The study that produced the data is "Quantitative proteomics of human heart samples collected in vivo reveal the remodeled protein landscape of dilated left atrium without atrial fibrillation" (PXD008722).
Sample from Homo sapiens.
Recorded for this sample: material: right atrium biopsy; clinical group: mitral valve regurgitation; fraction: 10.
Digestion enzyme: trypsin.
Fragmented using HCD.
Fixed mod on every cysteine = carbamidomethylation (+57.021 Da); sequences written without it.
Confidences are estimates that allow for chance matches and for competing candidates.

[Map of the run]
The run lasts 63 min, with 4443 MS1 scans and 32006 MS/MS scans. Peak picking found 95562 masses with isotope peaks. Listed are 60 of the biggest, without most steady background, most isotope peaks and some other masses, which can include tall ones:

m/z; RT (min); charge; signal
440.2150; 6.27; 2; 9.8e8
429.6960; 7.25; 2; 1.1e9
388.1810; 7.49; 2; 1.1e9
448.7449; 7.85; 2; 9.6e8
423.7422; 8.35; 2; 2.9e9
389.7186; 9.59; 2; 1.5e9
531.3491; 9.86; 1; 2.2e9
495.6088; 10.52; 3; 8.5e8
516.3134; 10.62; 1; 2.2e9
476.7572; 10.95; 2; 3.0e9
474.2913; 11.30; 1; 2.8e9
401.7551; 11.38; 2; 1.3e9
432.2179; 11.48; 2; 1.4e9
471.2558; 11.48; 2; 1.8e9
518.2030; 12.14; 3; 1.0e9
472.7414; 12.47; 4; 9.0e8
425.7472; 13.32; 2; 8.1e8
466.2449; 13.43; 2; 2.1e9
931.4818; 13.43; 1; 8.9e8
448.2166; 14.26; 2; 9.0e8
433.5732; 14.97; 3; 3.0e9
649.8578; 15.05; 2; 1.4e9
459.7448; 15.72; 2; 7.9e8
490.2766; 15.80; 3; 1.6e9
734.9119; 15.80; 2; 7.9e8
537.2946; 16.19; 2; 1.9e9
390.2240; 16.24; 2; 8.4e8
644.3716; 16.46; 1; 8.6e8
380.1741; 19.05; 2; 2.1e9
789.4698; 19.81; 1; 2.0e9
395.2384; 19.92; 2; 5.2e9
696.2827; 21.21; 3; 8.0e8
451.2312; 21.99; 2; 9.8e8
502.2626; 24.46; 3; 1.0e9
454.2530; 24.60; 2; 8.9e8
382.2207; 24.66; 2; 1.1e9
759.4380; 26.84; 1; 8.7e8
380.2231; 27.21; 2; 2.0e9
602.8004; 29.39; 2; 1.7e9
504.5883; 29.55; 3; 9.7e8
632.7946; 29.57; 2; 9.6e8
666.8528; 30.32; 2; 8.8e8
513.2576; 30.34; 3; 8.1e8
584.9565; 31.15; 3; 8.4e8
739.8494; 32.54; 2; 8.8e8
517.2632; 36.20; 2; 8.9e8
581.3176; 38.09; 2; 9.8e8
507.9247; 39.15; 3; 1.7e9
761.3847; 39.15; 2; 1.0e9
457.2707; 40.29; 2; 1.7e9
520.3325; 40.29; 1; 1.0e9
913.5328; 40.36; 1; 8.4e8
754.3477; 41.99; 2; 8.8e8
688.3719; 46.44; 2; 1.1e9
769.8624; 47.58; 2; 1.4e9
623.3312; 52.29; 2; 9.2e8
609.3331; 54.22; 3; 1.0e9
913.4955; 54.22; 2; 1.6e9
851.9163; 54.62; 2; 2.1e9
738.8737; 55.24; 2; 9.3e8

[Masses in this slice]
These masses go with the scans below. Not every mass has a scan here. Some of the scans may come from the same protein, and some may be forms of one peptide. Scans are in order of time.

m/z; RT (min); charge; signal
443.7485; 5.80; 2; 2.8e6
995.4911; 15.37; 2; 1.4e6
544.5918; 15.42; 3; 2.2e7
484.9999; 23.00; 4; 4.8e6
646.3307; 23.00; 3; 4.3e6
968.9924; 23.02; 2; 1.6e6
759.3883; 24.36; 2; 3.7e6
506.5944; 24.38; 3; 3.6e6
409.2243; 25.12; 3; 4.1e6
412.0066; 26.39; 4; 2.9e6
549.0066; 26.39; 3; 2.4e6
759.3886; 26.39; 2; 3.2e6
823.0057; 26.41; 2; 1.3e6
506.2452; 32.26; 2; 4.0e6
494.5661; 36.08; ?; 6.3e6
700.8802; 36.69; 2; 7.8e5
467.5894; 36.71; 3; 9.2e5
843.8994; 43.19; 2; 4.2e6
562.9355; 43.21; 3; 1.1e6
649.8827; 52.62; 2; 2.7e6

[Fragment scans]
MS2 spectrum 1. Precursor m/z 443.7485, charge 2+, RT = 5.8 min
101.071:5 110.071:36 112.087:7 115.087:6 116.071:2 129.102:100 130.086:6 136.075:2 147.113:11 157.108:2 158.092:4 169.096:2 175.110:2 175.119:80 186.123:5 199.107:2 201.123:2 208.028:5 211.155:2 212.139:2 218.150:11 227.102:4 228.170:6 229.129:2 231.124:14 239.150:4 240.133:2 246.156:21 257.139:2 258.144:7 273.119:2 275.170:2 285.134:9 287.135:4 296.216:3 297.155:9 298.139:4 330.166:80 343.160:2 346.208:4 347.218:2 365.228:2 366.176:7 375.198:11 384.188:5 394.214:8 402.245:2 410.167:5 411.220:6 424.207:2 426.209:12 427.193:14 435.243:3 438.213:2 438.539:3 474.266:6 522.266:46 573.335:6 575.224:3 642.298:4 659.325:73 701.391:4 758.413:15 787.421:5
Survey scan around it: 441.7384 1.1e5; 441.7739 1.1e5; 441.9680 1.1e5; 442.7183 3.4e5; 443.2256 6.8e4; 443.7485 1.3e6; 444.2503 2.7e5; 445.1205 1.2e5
Top hit: VKHFEAR, probability 99%
Fragment annotation: imm H at 110.07; imm R-NH3 at 112.09; y1-H2O at 157.11; y1-NH3 at 158.09; y1 at 175.12; b2 at 228.17; y2-NH3 at 229.13; y2 at 246.16; int(HF-CO) at 257.14; int(HF) at 285.13; y5(2+) at 330.17; b3-H2O at 347.22; b3 at 365.23; y3 at 375.20; y6(2+) at 394.21; y4 at 522.27; y5-NH3 at 642.30; y5 at 659.33; y6 at 787.42

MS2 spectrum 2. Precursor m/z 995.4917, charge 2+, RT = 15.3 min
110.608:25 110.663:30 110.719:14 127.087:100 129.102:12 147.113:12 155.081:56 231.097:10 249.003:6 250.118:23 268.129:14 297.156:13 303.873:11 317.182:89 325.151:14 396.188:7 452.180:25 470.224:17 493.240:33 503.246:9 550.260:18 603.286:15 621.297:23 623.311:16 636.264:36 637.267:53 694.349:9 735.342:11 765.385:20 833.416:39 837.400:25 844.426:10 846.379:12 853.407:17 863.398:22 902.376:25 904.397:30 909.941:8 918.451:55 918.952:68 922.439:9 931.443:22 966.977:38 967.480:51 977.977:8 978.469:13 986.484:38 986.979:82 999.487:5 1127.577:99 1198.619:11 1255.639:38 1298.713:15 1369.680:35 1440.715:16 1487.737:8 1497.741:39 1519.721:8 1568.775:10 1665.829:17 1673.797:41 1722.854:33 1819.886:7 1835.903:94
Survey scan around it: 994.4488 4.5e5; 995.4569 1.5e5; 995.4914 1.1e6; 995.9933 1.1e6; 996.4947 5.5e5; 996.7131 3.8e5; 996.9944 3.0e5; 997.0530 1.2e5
Top hit: GPP[Oxidation]GPAGANGAP[Oxidation]GLRGGAGEP[Oxidation]GK, probability 75%
Fragment annotation: a2 at 127.09; y1-H2O at 129.10; y1 at 147.11; b2 at 155.08; b3-H2O at 250.12; b3 at 268.13; a4 at 297.16; y3 at 317.18; b4 at 325.15; int(P[Oxidation]GPAG) at 396.19; b6 at 493.24; y5 at 503.25; b7 at 550.26; b8-H2O at 603.29; b8 at 621.30; b9 at 735.34; y19(2+) at 833.42; b20(2+) at 837.40; y9 at 844.43; b11-NH3 at 846.38; b11 at 863.40; y21-NH3(2+) at 909.94; y21(2+) at 918.45; y21(2+)+i at 918.95; b22(2+) at 922.44; y22(2+) at 966.98; y22(2+)+i at 967.48; prec-H2O(2+) at 986.48; prec-NH3(2+) at 986.98; y12 at 1127.58; y13 at 1198.62; y14 at 1255.64; y15 at 1369.68; y16 at 1440.72; b18 at 1487.74; y17 at 1497.74; y18 at 1568.78; y19 at 1665.83; b20 at 1673.80; y20 at 1722.85; y21 at 1835.90

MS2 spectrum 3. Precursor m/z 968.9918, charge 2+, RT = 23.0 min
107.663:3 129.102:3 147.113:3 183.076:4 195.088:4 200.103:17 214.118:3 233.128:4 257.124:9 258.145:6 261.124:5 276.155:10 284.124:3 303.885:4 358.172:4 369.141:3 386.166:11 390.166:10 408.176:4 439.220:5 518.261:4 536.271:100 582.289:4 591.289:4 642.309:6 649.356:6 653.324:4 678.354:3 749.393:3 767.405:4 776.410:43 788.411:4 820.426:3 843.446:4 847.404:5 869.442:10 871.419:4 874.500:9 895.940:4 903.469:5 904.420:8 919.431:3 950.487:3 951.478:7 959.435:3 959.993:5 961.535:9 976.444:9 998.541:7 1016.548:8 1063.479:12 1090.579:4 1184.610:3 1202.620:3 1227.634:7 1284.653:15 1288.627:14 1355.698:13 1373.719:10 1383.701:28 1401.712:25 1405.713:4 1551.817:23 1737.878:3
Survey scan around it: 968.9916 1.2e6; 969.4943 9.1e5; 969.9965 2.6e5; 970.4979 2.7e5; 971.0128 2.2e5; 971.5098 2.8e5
Top hit: AQGEPVAGHESPKIPYEK, probability 99%
Fragment annotation: y1-H2O at 129.10; y1 at 147.11; b2-NH3 at 183.08; int(GH) at 195.09; b2 at 200.10; int(PY-CO) at 233.13; b3 at 257.12; y2-H2O at 258.15; int(PY) at 261.12; y2 at 276.16; int(GEP) at 284.12; a4 at 358.17; b4-NH3 at 369.14; b4 at 386.17; int(PYE) at 390.17; y3 at 439.22; y4-H2O at 518.26; y4 at 536.27; b6 at 582.29; int(PVAGHE) at 591.29; y5 at 649.36; b7 at 653.32; y12(2+) at 678.35; y14-H2O(2+) at 767.41; y14(2+) at 776.41; b9 at 847.40; y16(2+) at 869.44; y7 at 874.50; b17(2+) at 895.94; prec-H2O(2+) at 959.99; y8 at 961.54; b10 at 976.44; b11 at 1063.48; y9 at 1090.58; y10 at 1227.63; y11 at 1284.65; b13 at 1288.63; y12 at 1355.70; a14 at 1373.72; b14-H2O at 1383.70; b14 at 1401.71; y14 at 1551.82; y16 at 1737.88

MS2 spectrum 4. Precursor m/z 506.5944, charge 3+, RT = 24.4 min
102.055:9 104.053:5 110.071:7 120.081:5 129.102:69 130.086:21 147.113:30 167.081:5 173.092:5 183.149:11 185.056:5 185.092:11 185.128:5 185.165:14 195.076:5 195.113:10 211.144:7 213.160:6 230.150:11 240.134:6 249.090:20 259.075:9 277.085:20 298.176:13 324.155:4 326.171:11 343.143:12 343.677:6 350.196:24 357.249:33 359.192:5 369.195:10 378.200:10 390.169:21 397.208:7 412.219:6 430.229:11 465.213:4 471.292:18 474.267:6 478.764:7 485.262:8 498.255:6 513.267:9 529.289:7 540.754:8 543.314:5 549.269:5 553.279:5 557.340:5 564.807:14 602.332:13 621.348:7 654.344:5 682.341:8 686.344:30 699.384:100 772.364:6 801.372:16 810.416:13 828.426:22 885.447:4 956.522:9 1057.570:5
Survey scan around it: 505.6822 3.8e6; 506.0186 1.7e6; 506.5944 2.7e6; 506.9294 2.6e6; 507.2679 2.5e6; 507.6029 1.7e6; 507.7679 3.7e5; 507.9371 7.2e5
Top hit: M[Oxidation]EIATKEPMNPIK, probability 99%
Fragment annotation: imm E at 102.06; imm M at 104.05; y1-H2O at 129.10; y1-NH3 at 130.09; y1 at 147.11; int(AT) at 173.09; int(PI-CO) at 183.15; int(IA) at 185.13; int(PI) at 211.14; int(TK) at 230.15; a2 at 249.09; b2-H2O at 259.08; b2 at 277.09; b3-CH4SO at 326.17; int(PMN) at 343.14; y6(2+) at 350.20; y3 at 357.25; int(TKE) at 359.19; b3 at 390.17; b4-CH4SO at 397.21; int(ATKE) at 430.23; y4 at 471.29; y8(2+) at 478.76; prec-CH4SO(3+) at 485.26; b5-CH4SO at 498.26; y9(2+) at 529.29; int(PMNPI) at 553.28; y10(2+) at 564.81; y5 at 602.33; y11(2+) at 621.35; y6 at 699.38; b7-H2O at 801.37; y7-H2O at 810.42; y7 at 828.43; y8 at 956.52; y9 at 1057.57

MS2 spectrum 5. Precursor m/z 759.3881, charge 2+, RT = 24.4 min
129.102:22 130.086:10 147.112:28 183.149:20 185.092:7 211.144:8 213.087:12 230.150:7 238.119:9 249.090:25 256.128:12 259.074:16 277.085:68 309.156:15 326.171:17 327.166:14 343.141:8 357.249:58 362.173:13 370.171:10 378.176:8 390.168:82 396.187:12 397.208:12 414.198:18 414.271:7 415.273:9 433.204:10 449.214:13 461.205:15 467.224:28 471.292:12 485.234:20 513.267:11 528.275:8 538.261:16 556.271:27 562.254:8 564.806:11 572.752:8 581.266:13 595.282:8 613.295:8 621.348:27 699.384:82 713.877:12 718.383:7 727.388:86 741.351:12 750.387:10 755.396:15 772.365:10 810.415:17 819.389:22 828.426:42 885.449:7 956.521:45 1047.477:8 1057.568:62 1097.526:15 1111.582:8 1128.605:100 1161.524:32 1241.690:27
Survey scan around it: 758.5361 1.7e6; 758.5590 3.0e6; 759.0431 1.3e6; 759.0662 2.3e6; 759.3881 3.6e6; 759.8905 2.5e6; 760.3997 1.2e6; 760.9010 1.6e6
The same neutral mass as scan 4, at another charge and at about the same time. Recurring here: that scan's y3, y4, y6, y7, y8, y9, y10(2+) and y11(2+).
Top hit: M[Oxidation]EIATKEPMNPIK, probability 99%
Fragment annotation: y1-H2O at 129.10; y1-NH3 at 130.09; y1 at 147.11; int(PI-CO) at 183.15; int(PI) at 211.14; b2-CH4SO at 213.09; int(TK) at 230.15; a2 at 249.09; b2-H2O at 259.07; b2 at 277.09; b3-CH4SO at 326.17; int(PMN) at 343.14; y3 at 357.25; a3 at 362.17; b3 at 390.17; b4-CH4SO at 397.21; int(IATK) at 414.27; b4 at 461.21; y4 at 471.29; b5 at 562.25; y10(2+) at 564.81; b10-NH3(2+) at 572.75; b10(2+) at 581.27; y11(2+) at 621.35; y6 at 699.38; prec-CH4SO(2+) at 727.39; prec-H2O(2+) at 750.39; b7-CH4SO at 755.40; y7-H2O at 810.42; b7 at 819.39; y7 at 828.43; y8 at 956.52; b9 at 1047.48; y9 at 1057.57; b10-CH4SO at 1097.53; y10-NH3 at 1111.58; y10 at 1128.61; b10 at 1161.52; y11 at 1241.69

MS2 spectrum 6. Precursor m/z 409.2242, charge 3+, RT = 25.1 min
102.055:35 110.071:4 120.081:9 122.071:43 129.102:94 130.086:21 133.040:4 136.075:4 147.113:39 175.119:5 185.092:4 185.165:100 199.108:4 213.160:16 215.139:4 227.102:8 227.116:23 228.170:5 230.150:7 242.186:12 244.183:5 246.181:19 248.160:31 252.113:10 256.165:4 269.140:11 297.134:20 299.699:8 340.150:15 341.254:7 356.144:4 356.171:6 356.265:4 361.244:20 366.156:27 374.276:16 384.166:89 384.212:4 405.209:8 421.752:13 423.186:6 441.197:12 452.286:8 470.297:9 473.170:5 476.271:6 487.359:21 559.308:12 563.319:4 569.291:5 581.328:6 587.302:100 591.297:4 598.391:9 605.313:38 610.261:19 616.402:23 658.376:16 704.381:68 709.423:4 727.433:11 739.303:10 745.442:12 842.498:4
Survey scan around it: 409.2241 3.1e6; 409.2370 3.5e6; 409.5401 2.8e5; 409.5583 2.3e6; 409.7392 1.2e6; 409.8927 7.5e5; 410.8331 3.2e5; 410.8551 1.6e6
Top hit: unknown

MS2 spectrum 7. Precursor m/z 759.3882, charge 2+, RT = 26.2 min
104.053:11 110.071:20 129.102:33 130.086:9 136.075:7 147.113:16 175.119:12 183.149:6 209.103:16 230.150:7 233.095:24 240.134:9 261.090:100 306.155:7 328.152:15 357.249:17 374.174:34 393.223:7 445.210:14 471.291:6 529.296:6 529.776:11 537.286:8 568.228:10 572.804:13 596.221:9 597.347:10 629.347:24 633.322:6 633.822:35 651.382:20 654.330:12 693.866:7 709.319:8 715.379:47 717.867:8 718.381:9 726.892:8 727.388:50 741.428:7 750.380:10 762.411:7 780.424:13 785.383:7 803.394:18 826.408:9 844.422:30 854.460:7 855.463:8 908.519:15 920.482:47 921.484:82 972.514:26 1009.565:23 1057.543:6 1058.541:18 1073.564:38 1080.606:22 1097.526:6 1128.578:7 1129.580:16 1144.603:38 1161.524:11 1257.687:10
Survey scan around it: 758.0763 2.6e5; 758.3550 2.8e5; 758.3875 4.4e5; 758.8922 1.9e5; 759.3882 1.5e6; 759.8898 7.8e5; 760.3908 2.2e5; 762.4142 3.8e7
Same precursor as scan 5, but 2 min later. A modification may sit on another residue here, which would move the fragments between the two sites. Recurring here: scan 5's b10, y1, y3 and y4.
Top hit: MEIATKEPM[Oxidation]NPIK, probability 99%
Fragment annotation: imm M at 104.05; y1-H2O at 129.10; y1-NH3 at 130.09; y1 at 147.11; int(TK) at 230.15; a2 at 233.10; b2 at 261.09; y3 at 357.25; b3 at 374.17; b4 at 445.21; y4 at 471.29; y9(2+) at 537.29; y10(2+) at 572.80; y11-CH4SO(2+) at 597.35; y11(2+) at 629.35; y6-CH4SO at 651.38; y12(2+) at 693.87; y6 at 715.38; prec-CH4SO(2+) at 727.39; prec-H2O(2+) at 750.38; y7-CH4SO at 780.42; b7-H2O at 785.38; b7 at 803.39; y7-H2O at 826.41; y7 at 844.42; y8-CH4SO at 908.52; y8 at 972.51; y9-CH4SO at 1009.57; y9 at 1073.56; y10-CH4SO at 1080.61; b10-CH4SO at 1097.53; y10 at 1144.60; b10 at 1161.52; y11 at 1257.69

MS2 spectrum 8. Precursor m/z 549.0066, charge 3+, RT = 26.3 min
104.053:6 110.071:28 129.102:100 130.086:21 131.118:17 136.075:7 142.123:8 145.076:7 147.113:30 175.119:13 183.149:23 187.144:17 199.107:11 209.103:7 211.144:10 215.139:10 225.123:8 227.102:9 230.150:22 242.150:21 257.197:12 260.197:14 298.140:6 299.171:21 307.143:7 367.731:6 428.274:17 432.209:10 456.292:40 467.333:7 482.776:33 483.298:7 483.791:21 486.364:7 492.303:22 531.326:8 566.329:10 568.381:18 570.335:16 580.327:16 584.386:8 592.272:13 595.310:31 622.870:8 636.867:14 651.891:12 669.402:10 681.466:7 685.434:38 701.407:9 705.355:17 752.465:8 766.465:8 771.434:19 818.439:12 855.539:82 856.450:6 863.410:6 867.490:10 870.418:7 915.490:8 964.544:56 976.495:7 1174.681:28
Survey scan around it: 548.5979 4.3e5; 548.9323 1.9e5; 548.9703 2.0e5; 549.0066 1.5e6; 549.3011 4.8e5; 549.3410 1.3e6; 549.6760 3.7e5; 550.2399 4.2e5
Top hit: ITKKPIPDEHLILK, probability 99%
Fragment annotation: imm H at 110.07; y1-H2O at 129.10; y1-NH3 at 130.09; y1 at 147.11; y3(2+) at 187.14; b2 at 215.14; y2 at 260.20; y6-H2O(2+) at 367.73; int(KKPI) at 467.33; y8(2+) at 482.78; y4 at 486.36; b5 at 568.38; b10(2+) at 580.33; int(PDEHL) at 592.27; b11(2+) at 636.87; y11(2+) at 651.89; b6 at 681.47; int(PDEHLI) at 705.36; y6 at 752.47; y13(2+) at 766.47; y7 at 867.49; y8 at 964.54; y10 at 1174.68
Probably co-isolated: NEHRPASALVNPLAR (3+), giving y1 at 175.12; y4 at 456.29; y5 at 570.34; y6 at 669.40; b8 at 863.41; b9 at 976.50

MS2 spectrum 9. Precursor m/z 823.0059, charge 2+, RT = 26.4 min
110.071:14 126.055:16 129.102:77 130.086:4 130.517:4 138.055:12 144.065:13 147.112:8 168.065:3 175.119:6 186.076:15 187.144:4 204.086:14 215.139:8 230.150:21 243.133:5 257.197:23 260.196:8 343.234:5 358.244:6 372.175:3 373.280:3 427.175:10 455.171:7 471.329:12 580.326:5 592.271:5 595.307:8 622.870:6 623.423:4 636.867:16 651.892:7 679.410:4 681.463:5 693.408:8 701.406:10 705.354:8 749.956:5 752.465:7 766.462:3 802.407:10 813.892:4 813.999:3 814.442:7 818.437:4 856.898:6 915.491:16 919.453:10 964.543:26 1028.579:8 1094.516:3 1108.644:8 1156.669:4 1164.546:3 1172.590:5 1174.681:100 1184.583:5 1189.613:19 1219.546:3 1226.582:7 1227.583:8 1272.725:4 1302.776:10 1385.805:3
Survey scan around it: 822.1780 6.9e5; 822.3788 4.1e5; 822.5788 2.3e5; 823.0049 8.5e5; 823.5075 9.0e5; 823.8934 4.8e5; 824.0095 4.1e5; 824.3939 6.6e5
Same neutral mass as scan 8, in a different charge state and at about the same time. The peaks in common include that scan's b11(2+), y1, y2, y6, y8, y10, y11(2+) and y13(2+).
Top hit: ITKKPIPDEHLILK, probability 99%
Fragment annotation: imm H at 110.07; y1-H2O at 129.10; y1-NH3 at 130.09; y1 at 147.11; a2 at 187.14; b2 at 215.14; int(TK) at 230.15; int(KK) at 257.20; y2 at 260.20; b3 at 343.23; int(TKK) at 358.24; y3 at 373.28; b4 at 471.33; b10(2+) at 580.33; int(PDEHL) at 592.27; y5 at 623.42; b11(2+) at 636.87; y11(2+) at 651.89; b6 at 681.46; b12(2+) at 693.41; int(PDEHLI) at 705.35; b13(2+) at 749.96; y6 at 752.47; y13(2+) at 766.46; prec-H2O(2+) at 814.00; y8 at 964.54; y10-H2O at 1156.67; y10 at 1174.68; b11 at 1272.73; y11 at 1302.78; b12 at 1385.81

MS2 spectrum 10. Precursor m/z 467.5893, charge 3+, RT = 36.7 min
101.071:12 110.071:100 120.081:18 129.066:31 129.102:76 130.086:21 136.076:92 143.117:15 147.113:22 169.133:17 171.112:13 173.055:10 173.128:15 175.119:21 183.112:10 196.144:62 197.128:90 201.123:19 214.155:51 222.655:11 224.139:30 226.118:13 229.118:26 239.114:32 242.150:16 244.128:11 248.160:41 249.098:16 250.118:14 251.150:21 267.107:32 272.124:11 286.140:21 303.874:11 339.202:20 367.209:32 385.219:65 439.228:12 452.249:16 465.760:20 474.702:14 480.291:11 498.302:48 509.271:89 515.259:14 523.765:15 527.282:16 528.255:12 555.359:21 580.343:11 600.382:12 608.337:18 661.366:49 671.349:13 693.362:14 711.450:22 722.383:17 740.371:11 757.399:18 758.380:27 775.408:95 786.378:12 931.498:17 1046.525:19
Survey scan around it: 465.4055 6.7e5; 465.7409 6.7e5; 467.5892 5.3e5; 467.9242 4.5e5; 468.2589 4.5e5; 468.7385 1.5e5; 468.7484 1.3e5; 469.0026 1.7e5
Top hit: QILDGVNYLHTK, probability 99%
Fragment annotation: a1 at 101.07; imm H at 110.07; y1-H2O at 129.10; y1-NH3 at 130.09; imm Y at 136.08; y1 at 147.11; int(DG) at 173.06; int(LD-CO) at 201.12; a2 at 214.16; b2-H2O at 224.14; int(LD) at 229.12; int(HT) at 239.11; b2 at 242.15; y2 at 248.16; int(LH) at 251.15; int(DGV) at 272.12; int(LDG) at 286.14; y3-H2O at 367.21; y3 at 385.22; b4-H2O at 452.25; y4-H2O at 480.29; y4 at 498.30; b5-H2O at 509.27; int(YLHT) at 515.26; y9(2+) at 523.77; b5 at 527.28; int(NYLH) at 528.26; b6-H2O at 608.34; y5 at 661.37; b7-H2O at 722.38; y6-H2O at 757.40; y6-NH3 at 758.38; y6 at 775.41; y8 at 931.50; y9 at 1046.53

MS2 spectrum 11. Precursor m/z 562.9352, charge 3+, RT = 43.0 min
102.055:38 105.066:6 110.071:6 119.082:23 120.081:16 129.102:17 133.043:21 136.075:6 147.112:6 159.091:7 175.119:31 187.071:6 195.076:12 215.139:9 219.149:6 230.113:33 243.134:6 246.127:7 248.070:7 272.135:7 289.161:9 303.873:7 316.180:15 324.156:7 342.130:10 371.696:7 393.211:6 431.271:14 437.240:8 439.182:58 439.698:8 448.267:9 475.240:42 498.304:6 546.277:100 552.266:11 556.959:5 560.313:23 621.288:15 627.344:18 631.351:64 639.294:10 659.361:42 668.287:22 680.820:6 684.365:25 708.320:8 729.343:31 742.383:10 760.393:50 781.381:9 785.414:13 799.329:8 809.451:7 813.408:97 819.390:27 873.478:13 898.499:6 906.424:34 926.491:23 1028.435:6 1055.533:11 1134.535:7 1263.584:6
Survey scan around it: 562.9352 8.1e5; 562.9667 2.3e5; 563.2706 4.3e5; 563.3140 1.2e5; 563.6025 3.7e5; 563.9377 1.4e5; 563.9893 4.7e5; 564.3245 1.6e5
Top hit: TQPPEDISCIAWNR, probability 99%
Fragment annotation: imm E at 102.06; imm C(cam) at 133.04; imm W at 159.09; y1 at 175.12; b2 at 230.11; y2-NH3 at 272.14; y2 at 289.16; int(PPE) at 324.16; int(PED) at 342.13; int(PPED) at 439.18; y3 at 475.24; y4 at 546.28; int(PPEDI) at 552.27; int(PPEDIS) at 639.29; y5 at 659.36; b6 at 668.29; y11(2+) at 680.82; y12(2+) at 729.34; y6 at 819.39; y7 at 906.42; b9 at 1028.44; y9 at 1134.54; y10 at 1263.58

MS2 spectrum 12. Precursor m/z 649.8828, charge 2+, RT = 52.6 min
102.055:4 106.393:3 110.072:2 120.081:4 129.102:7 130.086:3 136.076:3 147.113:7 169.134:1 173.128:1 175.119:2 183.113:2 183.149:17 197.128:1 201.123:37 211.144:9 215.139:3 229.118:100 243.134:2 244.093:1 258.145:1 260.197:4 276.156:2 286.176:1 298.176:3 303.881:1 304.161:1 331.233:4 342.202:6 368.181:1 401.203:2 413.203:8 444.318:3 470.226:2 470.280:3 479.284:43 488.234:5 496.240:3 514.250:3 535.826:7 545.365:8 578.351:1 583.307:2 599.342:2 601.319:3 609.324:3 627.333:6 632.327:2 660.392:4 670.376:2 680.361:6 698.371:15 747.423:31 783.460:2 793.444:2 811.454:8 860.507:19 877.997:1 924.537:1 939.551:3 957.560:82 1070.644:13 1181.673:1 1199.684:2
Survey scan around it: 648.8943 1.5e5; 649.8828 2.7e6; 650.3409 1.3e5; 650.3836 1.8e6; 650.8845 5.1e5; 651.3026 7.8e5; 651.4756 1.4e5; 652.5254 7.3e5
Top hit: VELPLSDTLAIK, probability 99%
Fragment annotation: imm E at 102.06; y1-H2O at 129.10; y1-NH3 at 130.09; y1 at 147.11; int(LP-CO) at 183.15; int(TL-H2O) at 197.13; a2 at 201.12; int(LP) at 211.14; int(TL) at 215.14; b2 at 229.12; int(EL) at 243.13; y2 at 260.20; int(TLA) at 286.18; int(PLS) at 298.18; y3 at 331.23; b3 at 342.20; int(DTLA) at 401.20; int(PLSD) at 413.20; y4 at 444.32; y9-H2O(2+) at 470.28; y9(2+) at 479.28; int(PLSDT) at 514.25; y10(2+) at 535.83; y5 at 545.37; int(PLSDTL) at 627.33; y6 at 660.39; y7 at 747.42; y8 at 860.51; y9-H2O at 939.55; y9 at 957.56; y10 at 1070.64; y11-H2O at 1181.67; y11 at 1199.68

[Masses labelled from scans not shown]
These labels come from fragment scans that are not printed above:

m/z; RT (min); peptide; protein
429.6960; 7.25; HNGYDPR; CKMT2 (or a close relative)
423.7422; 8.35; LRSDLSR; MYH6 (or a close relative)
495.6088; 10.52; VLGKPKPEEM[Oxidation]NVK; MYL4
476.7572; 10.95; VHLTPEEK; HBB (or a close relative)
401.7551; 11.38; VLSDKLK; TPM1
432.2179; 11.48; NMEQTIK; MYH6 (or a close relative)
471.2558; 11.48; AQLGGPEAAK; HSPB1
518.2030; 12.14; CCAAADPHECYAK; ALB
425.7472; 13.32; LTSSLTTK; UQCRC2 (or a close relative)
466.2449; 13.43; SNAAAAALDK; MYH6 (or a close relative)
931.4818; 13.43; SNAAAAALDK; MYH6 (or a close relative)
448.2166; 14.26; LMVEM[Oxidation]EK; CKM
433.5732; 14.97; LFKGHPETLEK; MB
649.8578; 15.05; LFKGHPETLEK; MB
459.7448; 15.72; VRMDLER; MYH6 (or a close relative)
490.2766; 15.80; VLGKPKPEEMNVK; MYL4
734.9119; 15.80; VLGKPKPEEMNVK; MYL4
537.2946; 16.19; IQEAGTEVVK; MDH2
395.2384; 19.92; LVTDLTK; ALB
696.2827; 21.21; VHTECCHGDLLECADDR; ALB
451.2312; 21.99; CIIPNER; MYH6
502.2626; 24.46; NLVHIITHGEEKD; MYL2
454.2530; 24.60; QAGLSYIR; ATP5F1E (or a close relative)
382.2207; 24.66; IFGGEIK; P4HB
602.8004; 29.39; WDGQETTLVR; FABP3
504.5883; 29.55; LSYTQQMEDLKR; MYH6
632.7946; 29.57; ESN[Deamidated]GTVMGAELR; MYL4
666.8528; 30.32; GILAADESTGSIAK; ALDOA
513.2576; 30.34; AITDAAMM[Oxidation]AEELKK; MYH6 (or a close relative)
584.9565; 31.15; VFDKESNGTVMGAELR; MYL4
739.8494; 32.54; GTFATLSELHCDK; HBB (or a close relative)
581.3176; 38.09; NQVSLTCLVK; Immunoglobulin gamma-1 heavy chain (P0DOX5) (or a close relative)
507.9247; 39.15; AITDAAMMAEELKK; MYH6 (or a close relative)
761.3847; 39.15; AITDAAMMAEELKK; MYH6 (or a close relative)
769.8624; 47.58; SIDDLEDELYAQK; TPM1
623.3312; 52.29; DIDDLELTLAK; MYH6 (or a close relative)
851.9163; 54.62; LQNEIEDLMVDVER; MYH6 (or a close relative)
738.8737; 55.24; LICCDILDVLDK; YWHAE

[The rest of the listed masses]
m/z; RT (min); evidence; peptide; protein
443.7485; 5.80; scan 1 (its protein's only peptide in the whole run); VKHFEAR; DHCR24 (rests on one peptide)
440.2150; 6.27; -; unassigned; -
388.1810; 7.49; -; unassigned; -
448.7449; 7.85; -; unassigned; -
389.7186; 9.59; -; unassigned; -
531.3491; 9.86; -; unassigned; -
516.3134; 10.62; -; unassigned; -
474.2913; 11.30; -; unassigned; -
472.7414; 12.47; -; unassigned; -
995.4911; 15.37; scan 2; GPP[Oxidation]GPAGANGAP[Oxidation]GLRGGAGEP[Oxidation]GK (uncertain); COL3A1, if the peptide is right
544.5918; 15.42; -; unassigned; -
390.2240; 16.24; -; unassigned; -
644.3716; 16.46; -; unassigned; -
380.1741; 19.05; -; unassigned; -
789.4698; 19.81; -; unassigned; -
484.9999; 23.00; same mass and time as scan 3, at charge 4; AQGEPVAGHESPKIPYEK; SEC31A
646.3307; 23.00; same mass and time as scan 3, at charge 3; AQGEPVAGHESPKIPYEK; SEC31A
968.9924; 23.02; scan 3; AQGEPVAGHESPKIPYEK; SEC31A
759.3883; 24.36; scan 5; M[Oxidation]EIATKEPMNPIK; PPA2
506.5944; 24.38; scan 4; M[Oxidation]EIATKEPMNPIK; PPA2
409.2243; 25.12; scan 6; unassigned; -
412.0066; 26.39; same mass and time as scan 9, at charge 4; ITKKPIPDEHLILK; SEC31A
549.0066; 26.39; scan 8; ITKKPIPDEHLILK; SEC31A
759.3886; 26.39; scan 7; MEIATKEPM[Oxidation]NPIK; PPA2
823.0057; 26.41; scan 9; ITKKPIPDEHLILK; SEC31A
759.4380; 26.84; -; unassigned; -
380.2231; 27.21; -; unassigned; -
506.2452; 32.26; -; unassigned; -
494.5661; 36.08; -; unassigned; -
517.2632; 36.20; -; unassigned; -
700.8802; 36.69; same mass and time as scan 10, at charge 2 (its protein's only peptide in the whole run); QILDGVNYLHTK; DAPK2 (rests on one peptide)
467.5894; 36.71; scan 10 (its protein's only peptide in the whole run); QILDGVNYLHTK; DAPK2 (rests on one peptide)
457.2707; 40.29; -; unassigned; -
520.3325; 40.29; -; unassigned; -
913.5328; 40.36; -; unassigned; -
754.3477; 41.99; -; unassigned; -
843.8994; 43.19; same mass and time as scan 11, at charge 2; TQPPEDISCIAWNR; SEC31A
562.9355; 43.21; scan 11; TQPPEDISCIAWNR; SEC31A
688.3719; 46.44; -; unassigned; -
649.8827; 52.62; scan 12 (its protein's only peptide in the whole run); VELPLSDTLAIK; ABCD2 (rests on one peptide)
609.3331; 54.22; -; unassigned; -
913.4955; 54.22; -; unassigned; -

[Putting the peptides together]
- Scans 3, 8, 9 and 11: 3 peptides of Protein transport protein Sec31A (SEC31A, O94979). These scans cover residues 165-178, 789-806 and 1107-1120 of its 1220 residues.